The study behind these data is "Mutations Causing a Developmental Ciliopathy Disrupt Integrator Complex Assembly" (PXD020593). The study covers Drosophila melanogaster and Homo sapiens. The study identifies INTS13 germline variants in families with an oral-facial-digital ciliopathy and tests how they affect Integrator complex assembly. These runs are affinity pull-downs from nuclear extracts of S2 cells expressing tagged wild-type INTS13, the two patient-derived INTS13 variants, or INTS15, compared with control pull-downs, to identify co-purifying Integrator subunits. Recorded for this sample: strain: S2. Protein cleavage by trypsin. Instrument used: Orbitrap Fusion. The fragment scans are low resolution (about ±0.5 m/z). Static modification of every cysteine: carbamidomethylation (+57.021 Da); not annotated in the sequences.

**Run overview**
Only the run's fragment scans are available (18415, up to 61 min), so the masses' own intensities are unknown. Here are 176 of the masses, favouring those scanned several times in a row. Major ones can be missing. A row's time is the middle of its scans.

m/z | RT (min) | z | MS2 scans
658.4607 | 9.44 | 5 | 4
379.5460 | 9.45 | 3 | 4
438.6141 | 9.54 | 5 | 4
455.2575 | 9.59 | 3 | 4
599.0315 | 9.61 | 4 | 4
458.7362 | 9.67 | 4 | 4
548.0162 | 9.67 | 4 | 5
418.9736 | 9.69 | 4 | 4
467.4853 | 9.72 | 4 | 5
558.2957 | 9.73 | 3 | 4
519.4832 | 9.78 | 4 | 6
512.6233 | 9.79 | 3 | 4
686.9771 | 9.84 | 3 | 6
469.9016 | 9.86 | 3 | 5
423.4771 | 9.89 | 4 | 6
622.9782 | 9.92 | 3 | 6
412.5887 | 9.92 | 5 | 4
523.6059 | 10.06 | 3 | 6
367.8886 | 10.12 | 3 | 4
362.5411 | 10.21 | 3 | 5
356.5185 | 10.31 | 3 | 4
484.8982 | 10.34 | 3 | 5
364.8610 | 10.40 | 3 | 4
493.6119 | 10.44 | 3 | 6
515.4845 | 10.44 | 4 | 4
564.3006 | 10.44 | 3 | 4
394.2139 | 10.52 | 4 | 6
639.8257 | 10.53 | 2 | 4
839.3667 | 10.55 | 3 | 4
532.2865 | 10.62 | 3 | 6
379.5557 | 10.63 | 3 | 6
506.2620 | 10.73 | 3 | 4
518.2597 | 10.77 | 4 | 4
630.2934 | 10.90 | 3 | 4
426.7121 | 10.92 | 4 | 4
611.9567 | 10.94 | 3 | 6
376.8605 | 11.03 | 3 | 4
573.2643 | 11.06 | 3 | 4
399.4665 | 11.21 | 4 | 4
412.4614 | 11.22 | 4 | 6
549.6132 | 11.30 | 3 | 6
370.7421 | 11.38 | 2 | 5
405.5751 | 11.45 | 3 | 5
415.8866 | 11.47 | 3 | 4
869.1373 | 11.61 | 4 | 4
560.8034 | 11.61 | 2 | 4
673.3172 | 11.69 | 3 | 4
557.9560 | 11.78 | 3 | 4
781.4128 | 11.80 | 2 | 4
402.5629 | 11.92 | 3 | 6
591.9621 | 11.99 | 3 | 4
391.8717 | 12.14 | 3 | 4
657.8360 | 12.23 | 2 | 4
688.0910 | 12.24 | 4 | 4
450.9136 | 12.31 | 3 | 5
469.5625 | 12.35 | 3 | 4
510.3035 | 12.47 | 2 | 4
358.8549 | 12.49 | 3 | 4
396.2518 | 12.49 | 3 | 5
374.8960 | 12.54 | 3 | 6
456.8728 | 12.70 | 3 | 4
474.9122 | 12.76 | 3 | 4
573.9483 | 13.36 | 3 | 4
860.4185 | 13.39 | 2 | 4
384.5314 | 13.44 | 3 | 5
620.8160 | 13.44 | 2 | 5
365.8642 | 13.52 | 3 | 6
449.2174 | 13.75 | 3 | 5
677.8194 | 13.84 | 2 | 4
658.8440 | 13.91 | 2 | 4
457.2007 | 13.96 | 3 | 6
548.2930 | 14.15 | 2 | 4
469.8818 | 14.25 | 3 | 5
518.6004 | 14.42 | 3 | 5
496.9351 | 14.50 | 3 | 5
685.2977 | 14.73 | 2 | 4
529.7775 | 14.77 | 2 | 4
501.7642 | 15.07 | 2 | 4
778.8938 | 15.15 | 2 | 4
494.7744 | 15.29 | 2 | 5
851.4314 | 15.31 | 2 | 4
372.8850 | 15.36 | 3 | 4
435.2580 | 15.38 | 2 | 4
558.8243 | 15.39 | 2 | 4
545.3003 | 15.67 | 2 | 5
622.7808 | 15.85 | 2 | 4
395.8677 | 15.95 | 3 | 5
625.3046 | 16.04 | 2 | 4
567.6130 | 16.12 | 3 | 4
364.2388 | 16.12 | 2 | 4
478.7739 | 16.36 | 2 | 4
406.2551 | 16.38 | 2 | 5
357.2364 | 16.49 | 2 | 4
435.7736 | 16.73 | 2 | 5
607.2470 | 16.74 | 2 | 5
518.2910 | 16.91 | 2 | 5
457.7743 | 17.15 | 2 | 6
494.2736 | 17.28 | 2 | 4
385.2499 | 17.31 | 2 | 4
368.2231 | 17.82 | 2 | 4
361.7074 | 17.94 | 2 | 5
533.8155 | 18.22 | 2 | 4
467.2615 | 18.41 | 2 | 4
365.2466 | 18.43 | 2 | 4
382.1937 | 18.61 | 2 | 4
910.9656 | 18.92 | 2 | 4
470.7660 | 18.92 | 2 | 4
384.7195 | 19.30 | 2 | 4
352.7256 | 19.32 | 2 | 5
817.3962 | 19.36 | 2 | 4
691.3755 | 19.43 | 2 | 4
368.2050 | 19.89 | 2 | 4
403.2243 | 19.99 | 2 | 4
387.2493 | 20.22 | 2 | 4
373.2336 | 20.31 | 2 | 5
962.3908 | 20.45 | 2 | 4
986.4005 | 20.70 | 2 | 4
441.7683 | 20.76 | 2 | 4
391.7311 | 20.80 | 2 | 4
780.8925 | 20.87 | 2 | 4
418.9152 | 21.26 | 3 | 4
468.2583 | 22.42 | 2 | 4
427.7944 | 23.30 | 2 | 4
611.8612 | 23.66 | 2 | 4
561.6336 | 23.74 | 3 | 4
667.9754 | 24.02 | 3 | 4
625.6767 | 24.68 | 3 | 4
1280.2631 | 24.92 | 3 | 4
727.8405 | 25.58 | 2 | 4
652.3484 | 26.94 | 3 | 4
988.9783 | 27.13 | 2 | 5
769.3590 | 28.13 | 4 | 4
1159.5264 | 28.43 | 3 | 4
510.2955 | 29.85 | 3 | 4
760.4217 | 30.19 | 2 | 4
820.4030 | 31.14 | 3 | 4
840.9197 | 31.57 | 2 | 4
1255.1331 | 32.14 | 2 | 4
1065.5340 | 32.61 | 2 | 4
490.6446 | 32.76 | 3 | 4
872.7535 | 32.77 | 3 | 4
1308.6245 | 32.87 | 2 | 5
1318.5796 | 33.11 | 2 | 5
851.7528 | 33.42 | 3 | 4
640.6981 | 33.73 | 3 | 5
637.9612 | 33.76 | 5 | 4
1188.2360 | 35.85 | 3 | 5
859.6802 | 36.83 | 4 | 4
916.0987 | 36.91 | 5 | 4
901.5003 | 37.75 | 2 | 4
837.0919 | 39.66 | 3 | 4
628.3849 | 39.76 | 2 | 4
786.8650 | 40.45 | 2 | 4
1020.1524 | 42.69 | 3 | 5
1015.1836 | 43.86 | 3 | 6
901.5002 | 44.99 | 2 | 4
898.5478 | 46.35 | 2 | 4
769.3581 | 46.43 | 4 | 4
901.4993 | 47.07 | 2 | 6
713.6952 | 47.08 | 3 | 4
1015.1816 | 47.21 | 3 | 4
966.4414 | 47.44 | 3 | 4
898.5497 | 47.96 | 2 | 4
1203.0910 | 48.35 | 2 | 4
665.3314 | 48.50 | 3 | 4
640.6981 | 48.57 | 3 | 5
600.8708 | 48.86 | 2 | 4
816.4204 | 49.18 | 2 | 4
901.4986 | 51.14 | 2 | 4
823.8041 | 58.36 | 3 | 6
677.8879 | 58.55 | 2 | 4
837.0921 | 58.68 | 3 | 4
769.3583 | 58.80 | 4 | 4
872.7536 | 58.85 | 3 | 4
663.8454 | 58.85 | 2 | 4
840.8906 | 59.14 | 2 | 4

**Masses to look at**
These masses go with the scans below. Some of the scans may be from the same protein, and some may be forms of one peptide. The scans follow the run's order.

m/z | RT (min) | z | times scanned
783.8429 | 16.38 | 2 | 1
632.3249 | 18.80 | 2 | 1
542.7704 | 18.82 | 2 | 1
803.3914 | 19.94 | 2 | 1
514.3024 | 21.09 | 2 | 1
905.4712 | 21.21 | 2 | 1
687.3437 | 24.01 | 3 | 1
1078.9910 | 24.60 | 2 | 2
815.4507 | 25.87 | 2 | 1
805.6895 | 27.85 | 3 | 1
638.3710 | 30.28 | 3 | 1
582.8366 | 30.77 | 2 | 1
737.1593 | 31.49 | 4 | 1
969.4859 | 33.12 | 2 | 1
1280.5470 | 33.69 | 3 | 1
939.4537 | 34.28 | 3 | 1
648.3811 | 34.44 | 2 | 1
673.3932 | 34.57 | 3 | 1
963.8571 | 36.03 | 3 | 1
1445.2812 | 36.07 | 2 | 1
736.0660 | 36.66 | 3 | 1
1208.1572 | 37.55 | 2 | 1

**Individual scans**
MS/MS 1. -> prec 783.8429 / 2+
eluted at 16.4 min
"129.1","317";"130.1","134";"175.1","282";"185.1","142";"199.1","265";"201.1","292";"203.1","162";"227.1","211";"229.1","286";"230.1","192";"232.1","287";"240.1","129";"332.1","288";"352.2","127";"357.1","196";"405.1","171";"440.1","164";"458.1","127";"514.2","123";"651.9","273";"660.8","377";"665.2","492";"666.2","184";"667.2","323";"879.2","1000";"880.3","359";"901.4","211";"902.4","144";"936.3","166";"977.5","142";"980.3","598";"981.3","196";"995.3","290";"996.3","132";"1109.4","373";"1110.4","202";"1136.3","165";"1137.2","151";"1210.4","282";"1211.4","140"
Ion assignments: y1 at 175.1, a2 at 201.1, b2 at 229.1, b3 at 357.1, y3 at 405.1, b4-H2O at 440.1, b4 at 458.1, y11-H2O^2 at 660.8, y5 at 667.2, y7 at 879.2, y7+i at 880.3, y8 at 980.3, y8+i at 981.3, y9 at 1109.4, y9+i at 1110.4, y10 at 1210.4, y10+i at 1211.4
Putative peptide: VEQTETPDMMTER
Match confidence: 0.99
From: Probable DNA mismatch repair protein Msh6 (Msh6, Q9VUM0)

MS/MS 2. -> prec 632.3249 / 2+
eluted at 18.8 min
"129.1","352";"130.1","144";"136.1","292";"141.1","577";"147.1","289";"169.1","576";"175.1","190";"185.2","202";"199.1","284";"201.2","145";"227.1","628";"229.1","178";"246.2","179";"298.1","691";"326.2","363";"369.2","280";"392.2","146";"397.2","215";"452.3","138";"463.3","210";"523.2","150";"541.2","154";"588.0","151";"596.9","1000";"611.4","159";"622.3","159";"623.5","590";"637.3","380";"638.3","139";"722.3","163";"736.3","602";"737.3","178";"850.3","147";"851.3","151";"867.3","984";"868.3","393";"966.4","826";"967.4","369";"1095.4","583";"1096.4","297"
Ion assignments: y1-H2O at 129.1, imm. Y at 136.1, a2 at 141.1, y1 at 147.1, b2 at 169.1, y2-NH3 at 229.1, y2 at 246.2, b3 at 298.1, a4 at 369.2, y3-NH3 at 392.2, b4 at 397.2, y4 at 523.2, y10-H2O^2 at 588.0, y10^2 at 596.9, parent-H2O^2 at 623.5, y5 at 637.3, y5+i at 638.3, y6 at 736.3, y6+i at 737.3, y7-NH3 at 850.3, y7 at 867.3, y7+i at 868.3, y8 at 966.4, y8+i at 967.4, y9 at 1095.4, y9+i at 1096.4
Putative peptide: APEVMVNNYVK
Match confidence: 0.99
From: CG9273-PA (CG9273, C0MJ04)

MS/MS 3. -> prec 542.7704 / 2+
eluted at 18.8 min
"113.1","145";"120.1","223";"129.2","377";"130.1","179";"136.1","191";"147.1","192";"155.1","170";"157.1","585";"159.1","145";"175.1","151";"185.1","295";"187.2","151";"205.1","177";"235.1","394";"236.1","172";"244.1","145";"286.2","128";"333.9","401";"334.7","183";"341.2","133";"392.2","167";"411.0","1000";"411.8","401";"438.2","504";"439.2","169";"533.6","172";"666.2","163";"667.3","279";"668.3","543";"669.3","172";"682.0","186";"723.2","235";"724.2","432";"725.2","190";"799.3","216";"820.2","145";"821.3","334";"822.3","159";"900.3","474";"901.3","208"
Ion assignments: imm. F at 120.1, y1 at 147.1, a2 at 157.1, b2 at 185.1, b3 at 286.2, y4 at 392.2, parent-H2O^2 at 533.6, y6 at 668.3, y6+i at 669.3, y7 at 799.3, y8 at 900.3, y8+i at 901.3
Putative peptide: ALTMFESTGK
Match confidence: 0.99
From: RE13429p (CG10634, Q8IGW2)

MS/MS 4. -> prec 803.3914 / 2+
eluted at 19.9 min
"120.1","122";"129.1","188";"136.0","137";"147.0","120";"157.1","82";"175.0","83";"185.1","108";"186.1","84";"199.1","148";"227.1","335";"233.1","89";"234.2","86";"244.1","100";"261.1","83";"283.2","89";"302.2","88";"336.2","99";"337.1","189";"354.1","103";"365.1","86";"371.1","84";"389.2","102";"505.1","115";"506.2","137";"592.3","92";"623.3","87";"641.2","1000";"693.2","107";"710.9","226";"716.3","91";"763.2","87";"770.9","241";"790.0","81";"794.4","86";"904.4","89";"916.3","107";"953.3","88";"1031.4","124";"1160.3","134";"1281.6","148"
Ion assignments: imm. Y at 136.0, y1 at 147.0, y12^2 at 710.9, y6 at 716.3, parent-H2O^2 at 794.4, y8 at 916.3, y9 at 1031.4, y10 at 1160.3
Putative peptide: ANPYEDISQQELAK
Match confidence: 0.99
From: Cell division cycle 5, isoform A (Cdc5, Q9W0R0)

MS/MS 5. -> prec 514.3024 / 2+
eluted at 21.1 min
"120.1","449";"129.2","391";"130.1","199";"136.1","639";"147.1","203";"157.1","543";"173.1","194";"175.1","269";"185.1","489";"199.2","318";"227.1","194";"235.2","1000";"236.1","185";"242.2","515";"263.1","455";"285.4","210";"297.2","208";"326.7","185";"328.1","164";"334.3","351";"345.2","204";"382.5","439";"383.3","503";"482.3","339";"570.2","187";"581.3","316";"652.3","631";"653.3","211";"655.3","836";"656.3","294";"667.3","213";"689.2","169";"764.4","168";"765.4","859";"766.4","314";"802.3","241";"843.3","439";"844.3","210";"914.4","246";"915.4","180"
Ion assignments: y1-H2O at 129.2, y1 at 147.1, a2 at 157.1, b2 at 185.1, b3 at 242.2, y6^2 at 328.1, a4 at 345.2, a6 at 570.2, y6 or b7 at 655.3, y8 at 843.3, y8+i at 844.3, y9 at 914.4, y9+i at 915.4
Putative peptide: LAGMPQGIIK
Match confidence: 0.99
From: Probable DNA mismatch repair protein Msh6 (Msh6, Q9VUM0)

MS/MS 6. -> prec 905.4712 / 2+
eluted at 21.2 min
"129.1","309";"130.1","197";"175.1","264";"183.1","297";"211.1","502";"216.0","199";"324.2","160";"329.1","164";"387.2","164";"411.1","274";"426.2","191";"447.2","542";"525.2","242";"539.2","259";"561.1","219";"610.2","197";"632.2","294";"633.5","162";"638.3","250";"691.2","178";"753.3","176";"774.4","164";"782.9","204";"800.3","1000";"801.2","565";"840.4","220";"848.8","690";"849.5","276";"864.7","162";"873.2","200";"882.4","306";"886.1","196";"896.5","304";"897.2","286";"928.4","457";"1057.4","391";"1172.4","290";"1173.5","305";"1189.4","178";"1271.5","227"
Ion assignments: y1 at 175.1, a2 at 183.1, b2 at 211.1, b3 at 324.2, b4 at 411.1, b5 at 539.2, y5 at 561.1, a6 at 610.2, y6 at 632.2, b6 at 638.3, y13-H2O^2 at 691.2, b7 at 753.3, y8 at 800.3, y8+i at 801.2, y16^2 at 848.8, b8 at 882.4, parent-H2O^2 at 896.5, y9 at 928.4, y10 at 1057.4, y11 at 1172.4, y12 at 1271.5
Putative peptide: IPLSQVDEQPAAGSLER
Match confidence: 0.99
From: Rab11 interacting protein, isoform A (Rip11, Q9VWS3)

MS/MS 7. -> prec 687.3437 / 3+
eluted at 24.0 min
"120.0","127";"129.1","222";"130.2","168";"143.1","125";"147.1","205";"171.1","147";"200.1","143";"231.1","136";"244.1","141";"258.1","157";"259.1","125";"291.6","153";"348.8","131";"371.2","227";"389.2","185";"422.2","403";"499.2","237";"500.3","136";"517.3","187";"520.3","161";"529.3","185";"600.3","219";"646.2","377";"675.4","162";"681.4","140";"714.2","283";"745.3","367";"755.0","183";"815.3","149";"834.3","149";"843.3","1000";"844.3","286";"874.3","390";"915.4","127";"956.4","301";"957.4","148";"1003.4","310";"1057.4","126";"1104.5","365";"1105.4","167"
Ion assignments: y1 at 147.1, y2-H2O at 258.1, b3 at 371.2, y3 at 389.2, b7^2 at 422.2, b4 or y4-H2O at 499.2, y4 at 517.3, b9-H2O^2 at 520.3, b9^2 at 529.3, b5 at 600.3, y5 at 646.2, parent-H2O^3 at 681.4, b6 at 714.2, y6 at 745.3, a7 at 815.3, b7 at 843.3, b7+i at 844.3, y7 at 874.3, b8 at 956.4, y8 at 1003.4, b9 at 1057.4, y9 at 1104.5, y9+i at 1105.4
Putative peptide: RVDQTNELTEEVEQLEK
Match confidence: 0.99
From: LD16083p (kay-RA, C4JC86)

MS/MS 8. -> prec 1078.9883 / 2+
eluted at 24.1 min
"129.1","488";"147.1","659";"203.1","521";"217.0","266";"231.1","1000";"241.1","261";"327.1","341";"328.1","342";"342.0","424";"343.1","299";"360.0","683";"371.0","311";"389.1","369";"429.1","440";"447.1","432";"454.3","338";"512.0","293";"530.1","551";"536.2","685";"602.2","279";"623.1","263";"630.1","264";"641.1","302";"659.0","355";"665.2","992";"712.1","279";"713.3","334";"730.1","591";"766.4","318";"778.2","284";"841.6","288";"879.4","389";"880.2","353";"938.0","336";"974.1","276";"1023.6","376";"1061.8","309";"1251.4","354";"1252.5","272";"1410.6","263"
Ion assignments: y1-H2O at 129.1, y1 at 147.1, a2 at 203.1, b2 at 231.1, b3-H2O at 342.0, b3 at 360.0, y3 at 389.1, b4-H2O at 429.1, b4 at 447.1, b5-H2O at 530.1, y4 at 536.2, y5 at 665.2, b7-H2O at 730.1, y6 at 778.2, y7 at 879.4, y10 at 1251.4, y10+i at 1252.5
Putative peptide: TEESTEAGTEQDTLEFELK
Match confidence: 0.99
From: DNA-directed RNA polymerases I and III subunit RPAC1 (Polr1C, Q9VMX3)

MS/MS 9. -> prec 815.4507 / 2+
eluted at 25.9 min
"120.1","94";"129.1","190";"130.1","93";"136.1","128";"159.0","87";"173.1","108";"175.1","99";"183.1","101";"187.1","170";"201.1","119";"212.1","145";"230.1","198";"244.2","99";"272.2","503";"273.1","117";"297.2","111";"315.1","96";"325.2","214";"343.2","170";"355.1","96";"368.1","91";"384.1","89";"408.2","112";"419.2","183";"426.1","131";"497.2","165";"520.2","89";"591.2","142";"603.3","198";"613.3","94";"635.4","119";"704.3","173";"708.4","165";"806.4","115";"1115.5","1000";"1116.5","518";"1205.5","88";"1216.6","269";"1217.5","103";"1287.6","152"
Ion assignments: imm. F at 120.1, y1 at 175.1, b3-H2O at 212.1, b3 at 230.1, a4 at 315.1, b4-H2O at 325.2, b4 at 343.2, y3 at 419.2, b6-H2O at 497.2, y4 at 520.2, y5 at 591.2, y12-H2O^2 at 635.4, y6 at 704.3, b8-H2O at 708.4, parent-H2O^2 at 806.4, y10 at 1115.5, y10+i at 1116.5, y11 at 1216.6, y11+i at 1217.5, y12 at 1287.6
Putative peptide: AASIATPNTVIATPFR
Match confidence: 0.99
From: Cell division cycle 5, isoform A (Cdc5, Q9W0R0)

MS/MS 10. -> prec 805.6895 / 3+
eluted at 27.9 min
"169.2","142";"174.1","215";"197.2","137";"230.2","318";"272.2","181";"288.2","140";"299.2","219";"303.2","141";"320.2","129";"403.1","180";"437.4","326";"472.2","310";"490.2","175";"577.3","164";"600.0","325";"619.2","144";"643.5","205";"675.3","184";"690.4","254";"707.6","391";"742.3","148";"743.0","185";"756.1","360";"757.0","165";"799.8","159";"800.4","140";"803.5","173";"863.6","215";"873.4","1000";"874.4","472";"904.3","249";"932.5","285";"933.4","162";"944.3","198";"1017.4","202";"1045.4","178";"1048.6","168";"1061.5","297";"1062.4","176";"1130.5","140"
Ion assignments: b1 at 174.1, b2 at 288.2, b3 at 403.1, y9^2 at 437.4, b4-H2O at 472.2, b4 at 490.2, b5-H2O at 619.2, y7 at 675.3, parent-H2O^3 at 799.8, y9 at 873.4, y9+i at 874.4, y10 at 944.3, y11 at 1045.4
Putative peptide: (ac)-MNDSFGDFNATQTAPTGAASNQK
Match confidence: 0.90
From: a variant or close relative of CG9273-PA (CG9273, C0MJ04)

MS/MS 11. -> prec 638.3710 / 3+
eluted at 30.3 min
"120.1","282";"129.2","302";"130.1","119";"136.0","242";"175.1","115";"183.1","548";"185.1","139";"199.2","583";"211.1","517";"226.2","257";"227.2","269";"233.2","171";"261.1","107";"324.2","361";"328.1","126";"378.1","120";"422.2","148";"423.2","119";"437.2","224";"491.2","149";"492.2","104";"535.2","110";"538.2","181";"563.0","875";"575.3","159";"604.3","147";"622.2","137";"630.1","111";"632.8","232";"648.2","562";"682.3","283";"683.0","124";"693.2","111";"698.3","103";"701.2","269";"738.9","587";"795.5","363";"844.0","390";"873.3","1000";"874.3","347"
Ion assignments: imm. Y at 136.0, a2 at 199.2, b2 at 227.2, b3 at 324.2, y4 at 422.2, b4 or y8^2 at 437.2, y15^3 at 563.0, y10^2 at 575.3, y11^2 at 632.8, y6 at 648.2, y12^2 or b12^2 at 682.3, y13^2 at 738.9, y14^2 at 795.5, y15^2 at 844.0, y8 at 873.3, y8+i at 874.3
Putative peptide: LLPLLVDYIPKPETSSK
Match confidence: 0.99
From: ATP-dependent DNA helicase Q5 (RecQ5-RB, R4NTS1)

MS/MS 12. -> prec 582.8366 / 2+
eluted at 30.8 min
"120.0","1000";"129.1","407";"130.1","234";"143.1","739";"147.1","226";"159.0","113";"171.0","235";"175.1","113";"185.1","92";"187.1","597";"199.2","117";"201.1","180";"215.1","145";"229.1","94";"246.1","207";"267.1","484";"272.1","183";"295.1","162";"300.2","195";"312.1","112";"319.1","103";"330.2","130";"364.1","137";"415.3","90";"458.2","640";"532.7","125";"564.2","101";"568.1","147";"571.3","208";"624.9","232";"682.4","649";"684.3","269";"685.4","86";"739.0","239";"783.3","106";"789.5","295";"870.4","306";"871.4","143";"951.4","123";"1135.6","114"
Ion assignments: y1-H2O at 129.1, y1 at 147.1, y2-NH3 at 229.1, y2 at 246.1, a2 at 267.1, b2 at 295.1, b3-H2O at 364.1, y4 at 458.2, y5 at 571.3, y6 at 684.3, y6+i at 685.4, y7 at 783.3, y8 at 870.4, y8+i at 871.4
Putative peptide: FFSVLLPDVK
Match confidence: 0.99
From: Cyclosome subunit 8 (cdc23-RA, B8A417)

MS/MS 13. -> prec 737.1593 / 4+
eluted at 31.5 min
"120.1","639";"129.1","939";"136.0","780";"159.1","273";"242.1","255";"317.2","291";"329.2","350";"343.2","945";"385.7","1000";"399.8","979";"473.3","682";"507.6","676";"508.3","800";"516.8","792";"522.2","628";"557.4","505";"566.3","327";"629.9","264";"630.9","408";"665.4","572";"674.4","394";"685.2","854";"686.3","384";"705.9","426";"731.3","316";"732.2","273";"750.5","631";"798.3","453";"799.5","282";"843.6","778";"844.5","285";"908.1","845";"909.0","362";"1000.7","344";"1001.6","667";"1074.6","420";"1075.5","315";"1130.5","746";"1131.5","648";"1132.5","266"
Ion assignments: imm. F at 120.1, imm. Y at 136.0, y3^2 at 159.1, a2 at 242.1, y3 at 317.2, b5^2 at 343.2, b6^2 at 399.8, b7^2 at 473.3, b8^2 at 516.8, b4 at 522.2, b9^2 or y10^2 at 566.3, y11^2 at 629.9, b10^2 at 630.9, b11^2 at 674.4, b5 at 685.2, b5+i at 686.3, y14^2 at 750.5, b6 at 798.3, b6+i at 799.5, y16^2 at 843.6, y17^2 at 908.1, y20^2 at 1074.6, y10 at 1130.5
Putative peptide: IRDHYIFSVESVGALKPDVIFLEAVK
Match confidence: 0.99
From: DNA-directed RNA polymerases I and III subunit RPAC1 (Polr1C, Q9VMX3)

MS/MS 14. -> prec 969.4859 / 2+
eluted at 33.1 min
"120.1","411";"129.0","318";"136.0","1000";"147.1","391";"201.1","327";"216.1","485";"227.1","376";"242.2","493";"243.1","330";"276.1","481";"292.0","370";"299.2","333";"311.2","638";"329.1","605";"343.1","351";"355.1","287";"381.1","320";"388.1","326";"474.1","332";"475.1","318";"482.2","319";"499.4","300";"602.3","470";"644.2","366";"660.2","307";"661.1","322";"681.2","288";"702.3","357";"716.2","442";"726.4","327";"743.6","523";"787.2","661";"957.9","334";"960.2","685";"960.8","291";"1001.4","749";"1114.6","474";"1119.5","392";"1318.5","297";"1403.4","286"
Ion assignments: imm. F at 120.1, y1-H2O at 129.0, imm. Y at 136.0, y1 at 147.1, b2 at 216.1, y2 at 276.1, b3-H2O at 311.2, b3 at 329.1, b4-H2O at 474.1, y4 at 602.3, b6-NH3 or y11^2 at 660.2, y5 at 716.2, y6 at 787.2, parent-H2O^2 at 960.2, y8 at 1001.4, y9 at 1114.6, y11 at 1318.5
Putative peptide: QSLYQGFITLANYYEK
Match confidence: 0.99
From: Cyclosome subunit 8 (cdc23-RA, B8A417)

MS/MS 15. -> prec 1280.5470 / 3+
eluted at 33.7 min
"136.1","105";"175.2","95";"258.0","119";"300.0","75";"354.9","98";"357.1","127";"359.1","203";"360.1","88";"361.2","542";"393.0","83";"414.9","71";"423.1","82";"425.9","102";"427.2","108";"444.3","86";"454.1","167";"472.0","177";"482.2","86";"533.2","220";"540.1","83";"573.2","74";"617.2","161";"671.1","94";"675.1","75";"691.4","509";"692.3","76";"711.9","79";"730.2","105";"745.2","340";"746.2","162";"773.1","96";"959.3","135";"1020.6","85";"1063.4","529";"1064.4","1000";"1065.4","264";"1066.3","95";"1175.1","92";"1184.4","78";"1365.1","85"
Ion assignments: imm. Y at 136.1, y1 at 175.2, b4 at 359.1, y2 at 361.2, b5-H2O at 454.1, b5 at 472.0, y4 at 533.2, y12^2 at 691.4, y6 or b7 at 745.2, y19^3 at 773.1, y8 at 959.3
Putative peptide: DGGELLCCDSCPSAYHTFCLNPPLDTIPDGDWR at M+1
Match confidence: 0.90
From: Chromodomain-helicase-DNA-binding protein Mi-2 homolog (Mi-2, O97159)

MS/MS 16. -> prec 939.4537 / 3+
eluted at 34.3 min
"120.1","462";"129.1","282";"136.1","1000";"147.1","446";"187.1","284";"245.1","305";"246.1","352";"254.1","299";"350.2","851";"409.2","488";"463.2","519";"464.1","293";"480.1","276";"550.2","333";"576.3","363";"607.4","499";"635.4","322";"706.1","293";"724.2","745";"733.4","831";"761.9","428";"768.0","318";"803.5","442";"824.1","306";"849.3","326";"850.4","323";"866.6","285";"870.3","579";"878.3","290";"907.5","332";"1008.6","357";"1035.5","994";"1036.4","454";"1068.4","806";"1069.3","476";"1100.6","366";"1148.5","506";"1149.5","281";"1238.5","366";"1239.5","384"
Ion assignments: imm. F at 120.1, y1-H2O at 129.1, imm. Y at 136.1, y1 at 147.1, b2 at 187.1, y2 at 246.1, b3 at 350.2, y3 at 409.2, b4 at 463.2, y4 at 480.1, b5 at 576.3, b13^2 at 733.4, y9 at 1068.4, y9+i at 1069.3, y11 at 1238.5
Putative peptide: DAYLLQNCFSPGVIGIDENETAYVK
Match confidence: 0.90
From: DNA-directed RNA polymerases I and III subunit RPAC1 (Polr1C, Q9VMX3)

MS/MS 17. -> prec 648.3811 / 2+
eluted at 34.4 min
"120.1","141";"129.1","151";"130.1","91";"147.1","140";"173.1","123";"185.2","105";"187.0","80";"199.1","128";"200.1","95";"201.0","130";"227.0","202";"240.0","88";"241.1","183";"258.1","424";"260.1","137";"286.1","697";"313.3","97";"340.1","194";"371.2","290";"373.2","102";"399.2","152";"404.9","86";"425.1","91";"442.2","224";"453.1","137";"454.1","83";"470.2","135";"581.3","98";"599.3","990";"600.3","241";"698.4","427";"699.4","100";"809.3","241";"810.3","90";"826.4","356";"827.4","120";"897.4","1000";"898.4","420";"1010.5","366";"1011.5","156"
Ion assignments: y1-H2O at 129.1, y1 at 147.1, b2 at 173.1, a3 at 258.1, y2 at 260.1, b3 at 286.1, a4 at 371.2, y3 at 373.2, b4 at 399.2, y7-H2O^2 at 404.9, a5 at 442.2, b5-NH3 at 453.1, b5 at 470.2, y5-H2O at 581.3, y5 at 599.3, y5+i at 600.3, y6 at 698.4, y6+i at 699.4, y7 at 826.4, y7+i at 827.4, y8 at 897.4, y8+i at 898.4, y9 at 1010.5, y9+i at 1011.5
Putative peptide: N(deam)GLLAQVPEILK
Match confidence: 0.95
From: Telomere-associated protein RIF1 (Rif1, Q9XZ34)

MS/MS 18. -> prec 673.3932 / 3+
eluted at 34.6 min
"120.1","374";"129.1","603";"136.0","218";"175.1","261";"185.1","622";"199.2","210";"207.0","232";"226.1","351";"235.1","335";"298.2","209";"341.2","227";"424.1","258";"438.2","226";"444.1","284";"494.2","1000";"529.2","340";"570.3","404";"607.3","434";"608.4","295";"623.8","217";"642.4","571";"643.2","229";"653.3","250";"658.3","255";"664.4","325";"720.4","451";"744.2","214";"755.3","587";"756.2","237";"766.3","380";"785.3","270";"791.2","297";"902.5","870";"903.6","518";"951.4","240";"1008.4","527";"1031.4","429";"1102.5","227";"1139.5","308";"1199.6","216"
Ion assignments: y1-H2O at 129.1, a2 at 185.1, y3^2 at 199.2, b3 at 341.2, y4 at 494.2, y10^2 at 570.3, y5 at 607.3, b6 at 653.3, y6 at 720.4, b7 at 766.3, y8 at 951.4, y9 at 1008.4, y10 at 1139.5
Putative peptide: IVQQIAILMGCAILPHLK
Match confidence: 0.99
From: Splicing factor 3B subunit 1 (Sf3b1, Q9VPR5)

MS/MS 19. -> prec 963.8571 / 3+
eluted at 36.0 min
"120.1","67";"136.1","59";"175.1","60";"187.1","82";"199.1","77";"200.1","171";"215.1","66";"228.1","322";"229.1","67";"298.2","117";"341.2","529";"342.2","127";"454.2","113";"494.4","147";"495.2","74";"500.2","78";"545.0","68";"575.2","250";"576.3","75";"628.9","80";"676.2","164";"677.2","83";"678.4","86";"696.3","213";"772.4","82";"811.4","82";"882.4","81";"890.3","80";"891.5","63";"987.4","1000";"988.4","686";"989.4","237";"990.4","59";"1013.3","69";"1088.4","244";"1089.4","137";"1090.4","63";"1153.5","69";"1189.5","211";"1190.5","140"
Ion assignments: imm. F at 120.1, y1 at 175.1, a2 at 200.1, b2 at 228.1, b3 at 341.2, b4 at 454.2, y9^2 at 494.4, y10^2 at 545.0, y5 at 575.2, y5+i at 576.3, y6 at 676.2, y6+i at 677.2, b13-H2O^2 at 678.4, b7 at 772.4, y8 at 890.3, y9 at 987.4, y9+i at 988.4, y10 at 1088.4, y10+i at 1089.4, y11 at 1189.5, y11+i at 1190.5
Putative peptide: NLILGNFETGQSVLTLTTPTLTPTTTR
Match confidence: 0.90
From: LD16083p (kay-RA, C4JC86)

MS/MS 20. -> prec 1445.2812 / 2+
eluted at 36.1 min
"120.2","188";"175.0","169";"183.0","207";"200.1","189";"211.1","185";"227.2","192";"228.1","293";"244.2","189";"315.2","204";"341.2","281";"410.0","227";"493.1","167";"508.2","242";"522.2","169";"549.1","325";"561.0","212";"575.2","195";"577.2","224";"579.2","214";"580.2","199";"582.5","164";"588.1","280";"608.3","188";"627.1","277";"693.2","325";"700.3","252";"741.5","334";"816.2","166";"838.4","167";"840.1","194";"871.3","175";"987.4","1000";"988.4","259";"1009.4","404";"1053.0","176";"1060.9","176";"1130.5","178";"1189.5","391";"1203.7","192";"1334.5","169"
The same neutral mass as scan 19, at another charge and at about the same time. The peaks in common include scan 19's b2, b3, y1, y5, y9 and y11.
Ion assignments: imm. F at 120.2, y1 at 175.0, a2 at 200.1, b2-NH3 at 211.1, b2 at 228.1, b3 at 341.2, y5 at 575.2, b6-NH3 at 608.3, y9 at 987.4, y9+i at 988.4, y11 at 1189.5
Putative peptide: NLILGNFETGQSVLTLTTPTLTPTTTR
Match confidence: 0.60
From: LD16083p (kay-RA, C4JC86), if the peptide is right

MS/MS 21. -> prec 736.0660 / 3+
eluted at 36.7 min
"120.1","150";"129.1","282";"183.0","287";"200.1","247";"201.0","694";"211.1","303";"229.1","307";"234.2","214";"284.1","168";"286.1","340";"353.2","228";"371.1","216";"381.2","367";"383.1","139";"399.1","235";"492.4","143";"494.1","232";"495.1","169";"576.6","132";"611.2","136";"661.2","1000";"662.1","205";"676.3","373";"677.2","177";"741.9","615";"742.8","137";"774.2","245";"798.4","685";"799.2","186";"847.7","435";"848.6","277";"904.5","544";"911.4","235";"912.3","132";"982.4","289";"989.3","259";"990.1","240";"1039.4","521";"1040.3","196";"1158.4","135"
Ion assignments: b4^2 at 200.1, a2 at 201.0, b2-H2O at 211.1, b2 at 229.1, b3 at 286.1, a4 at 371.1, b4-H2O at 381.2, b4 at 399.1, b5-H2O at 494.1, y11^2 at 576.6, b6 at 611.2, y6 at 661.2, y6+i at 662.1, y13^2 at 676.3, y14^2 at 741.9, y7 at 774.2, y15^2 at 798.4, y16^2 at 847.7, y17^2 at 904.5, y8 at 911.4, y8+i at 912.3, y9 at 982.4, y19^2 at 989.3, y10 at 1039.4, y10+i at 1040.3
Putative peptide: EVGLLVIMAQIGAHIPAASCR
Match confidence: 0.99
From: Probable DNA mismatch repair protein Msh6 (Msh6, Q9VUM0)

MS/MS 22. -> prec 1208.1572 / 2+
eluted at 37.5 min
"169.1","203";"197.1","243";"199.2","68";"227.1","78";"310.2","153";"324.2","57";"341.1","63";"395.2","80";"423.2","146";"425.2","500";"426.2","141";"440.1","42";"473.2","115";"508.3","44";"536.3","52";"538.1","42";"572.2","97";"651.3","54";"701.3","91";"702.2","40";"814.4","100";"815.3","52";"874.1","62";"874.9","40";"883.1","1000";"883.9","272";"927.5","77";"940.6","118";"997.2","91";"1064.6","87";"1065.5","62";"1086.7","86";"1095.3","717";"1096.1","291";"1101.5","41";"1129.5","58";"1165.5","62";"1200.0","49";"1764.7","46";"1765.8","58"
Ion assignments: a2 at 199.2, b2 at 227.1, b3 at 324.2, a4 at 395.2, b4 at 423.2, y4 at 473.2, a5 at 508.3, b5 at 536.3, y5 at 572.2, b6 at 651.3, y6 at 701.3, y6+i at 702.2, y7 at 814.4, y7+i at 815.3, y15-H2O^2 at 874.1, y15^2 at 883.1, y8 at 927.5, y16^2 at 940.6, y17^2 at 997.2, y9 at 1064.6, y9+i at 1065.5, y19^2 at 1095.3, y10 at 1165.5, y15 at 1764.7, y15+i at 1765.8
Putative peptide: LLPVLDPNEVCTHLLEVLNAR
Match confidence: 0.99
From: CG9273-PA (CG9273, C0MJ04)

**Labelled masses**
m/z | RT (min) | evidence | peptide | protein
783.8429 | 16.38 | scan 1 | VEQTETPDMMTER | Msh6
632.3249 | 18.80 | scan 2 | APEVMVNNYVK | CG9273-PA (C0MJ04)
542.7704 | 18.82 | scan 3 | ALTMFESTGK | RE13429p (Q8IGW2)
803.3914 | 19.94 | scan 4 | ANPYEDISQQELAK | Cdc5
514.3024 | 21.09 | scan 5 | LAGMPQGIIK | Msh6
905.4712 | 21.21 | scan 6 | IPLSQVDEQPAAGSLER | Rip11
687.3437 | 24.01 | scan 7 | RVDQTNELTEEVEQLEK | kay-RA
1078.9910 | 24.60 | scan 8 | TEESTEAGTEQDTLEFELK | Polr1C
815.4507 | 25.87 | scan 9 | AASIATPNTVIATPFR | Cdc5
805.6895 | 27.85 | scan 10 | (ac)-MNDSFGDFNATQTAPTGAASNQK | a variant or close relative of CG9273-PA (C0MJ04)
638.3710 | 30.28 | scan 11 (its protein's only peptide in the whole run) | LLPLLVDYIPKPETSSK | RecQ5-RB (rests on one peptide)
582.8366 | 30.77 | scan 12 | FFSVLLPDVK | cdc23-RA
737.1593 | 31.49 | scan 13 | IRDHYIFSVESVGALKPDVIFLEAVK | Polr1C
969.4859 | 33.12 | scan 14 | QSLYQGFITLANYYEK | cdc23-RA
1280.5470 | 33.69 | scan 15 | DGGELLCCDSCPSAYHTFCLNPPLDTIPDGDWR at M+1 | Mi-2
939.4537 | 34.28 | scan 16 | DAYLLQNCFSPGVIGIDENETAYVK | Polr1C
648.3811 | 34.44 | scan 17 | N(deam)GLLAQVPEILK | Rif1
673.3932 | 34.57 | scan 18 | IVQQIAILMGCAILPHLK | Sf3b1
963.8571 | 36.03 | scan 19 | NLILGNFETGQSVLTLTTPTLTPTTTR | kay-RA
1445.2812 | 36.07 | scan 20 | NLILGNFETGQSVLTLTTPTLTPTTTR (uncertain) | kay-RA, if the peptide is right
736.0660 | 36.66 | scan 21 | EVGLLVIMAQIGAHIPAASCR | Msh6
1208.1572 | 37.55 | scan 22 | LLPVLDPNEVCTHLLEVLNAR | CG9273-PA (C0MJ04)

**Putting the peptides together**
- Scans 1, 5 and 21: 3 peptides of Probable DNA mismatch repair protein Msh6 (Msh6, Q9VUM0). These scans cover residues 338-350, 970-990 and 1129-1138 of its 1190 residues.
- Scans 2, 10 and 22: 3 peptides of CG9273-PA (CG9273, C0MJ04) or of its close relatives.
- Scans 4 and 9: 2 peptides of Cell division cycle 5, isoform A (Cdc5, Q9W0R0). These scans cover residues 392-407 and 611-624 of its 814 residues.
- Scans 7 and 19: 2 peptides of LD16083p (kay-RA, C4JC86). These scans cover residues 72-98 and 279-295 of its 595 residues. Scan 20 may belong here too.
- Scans 8, 13 and 16: 3 peptides of DNA-directed RNA polymerases I and III subunit RPAC1 (Polr1C, Q9VMX3). These scans cover residues 118-136, 242-266 and 292-317 of its 333 residues.
- Scans 12 and 14: 2 peptides of Cyclosome subunit 8 (cdc23-RA, B8A417). These scans cover residues 15-24 and 500-515 of its 687 residues.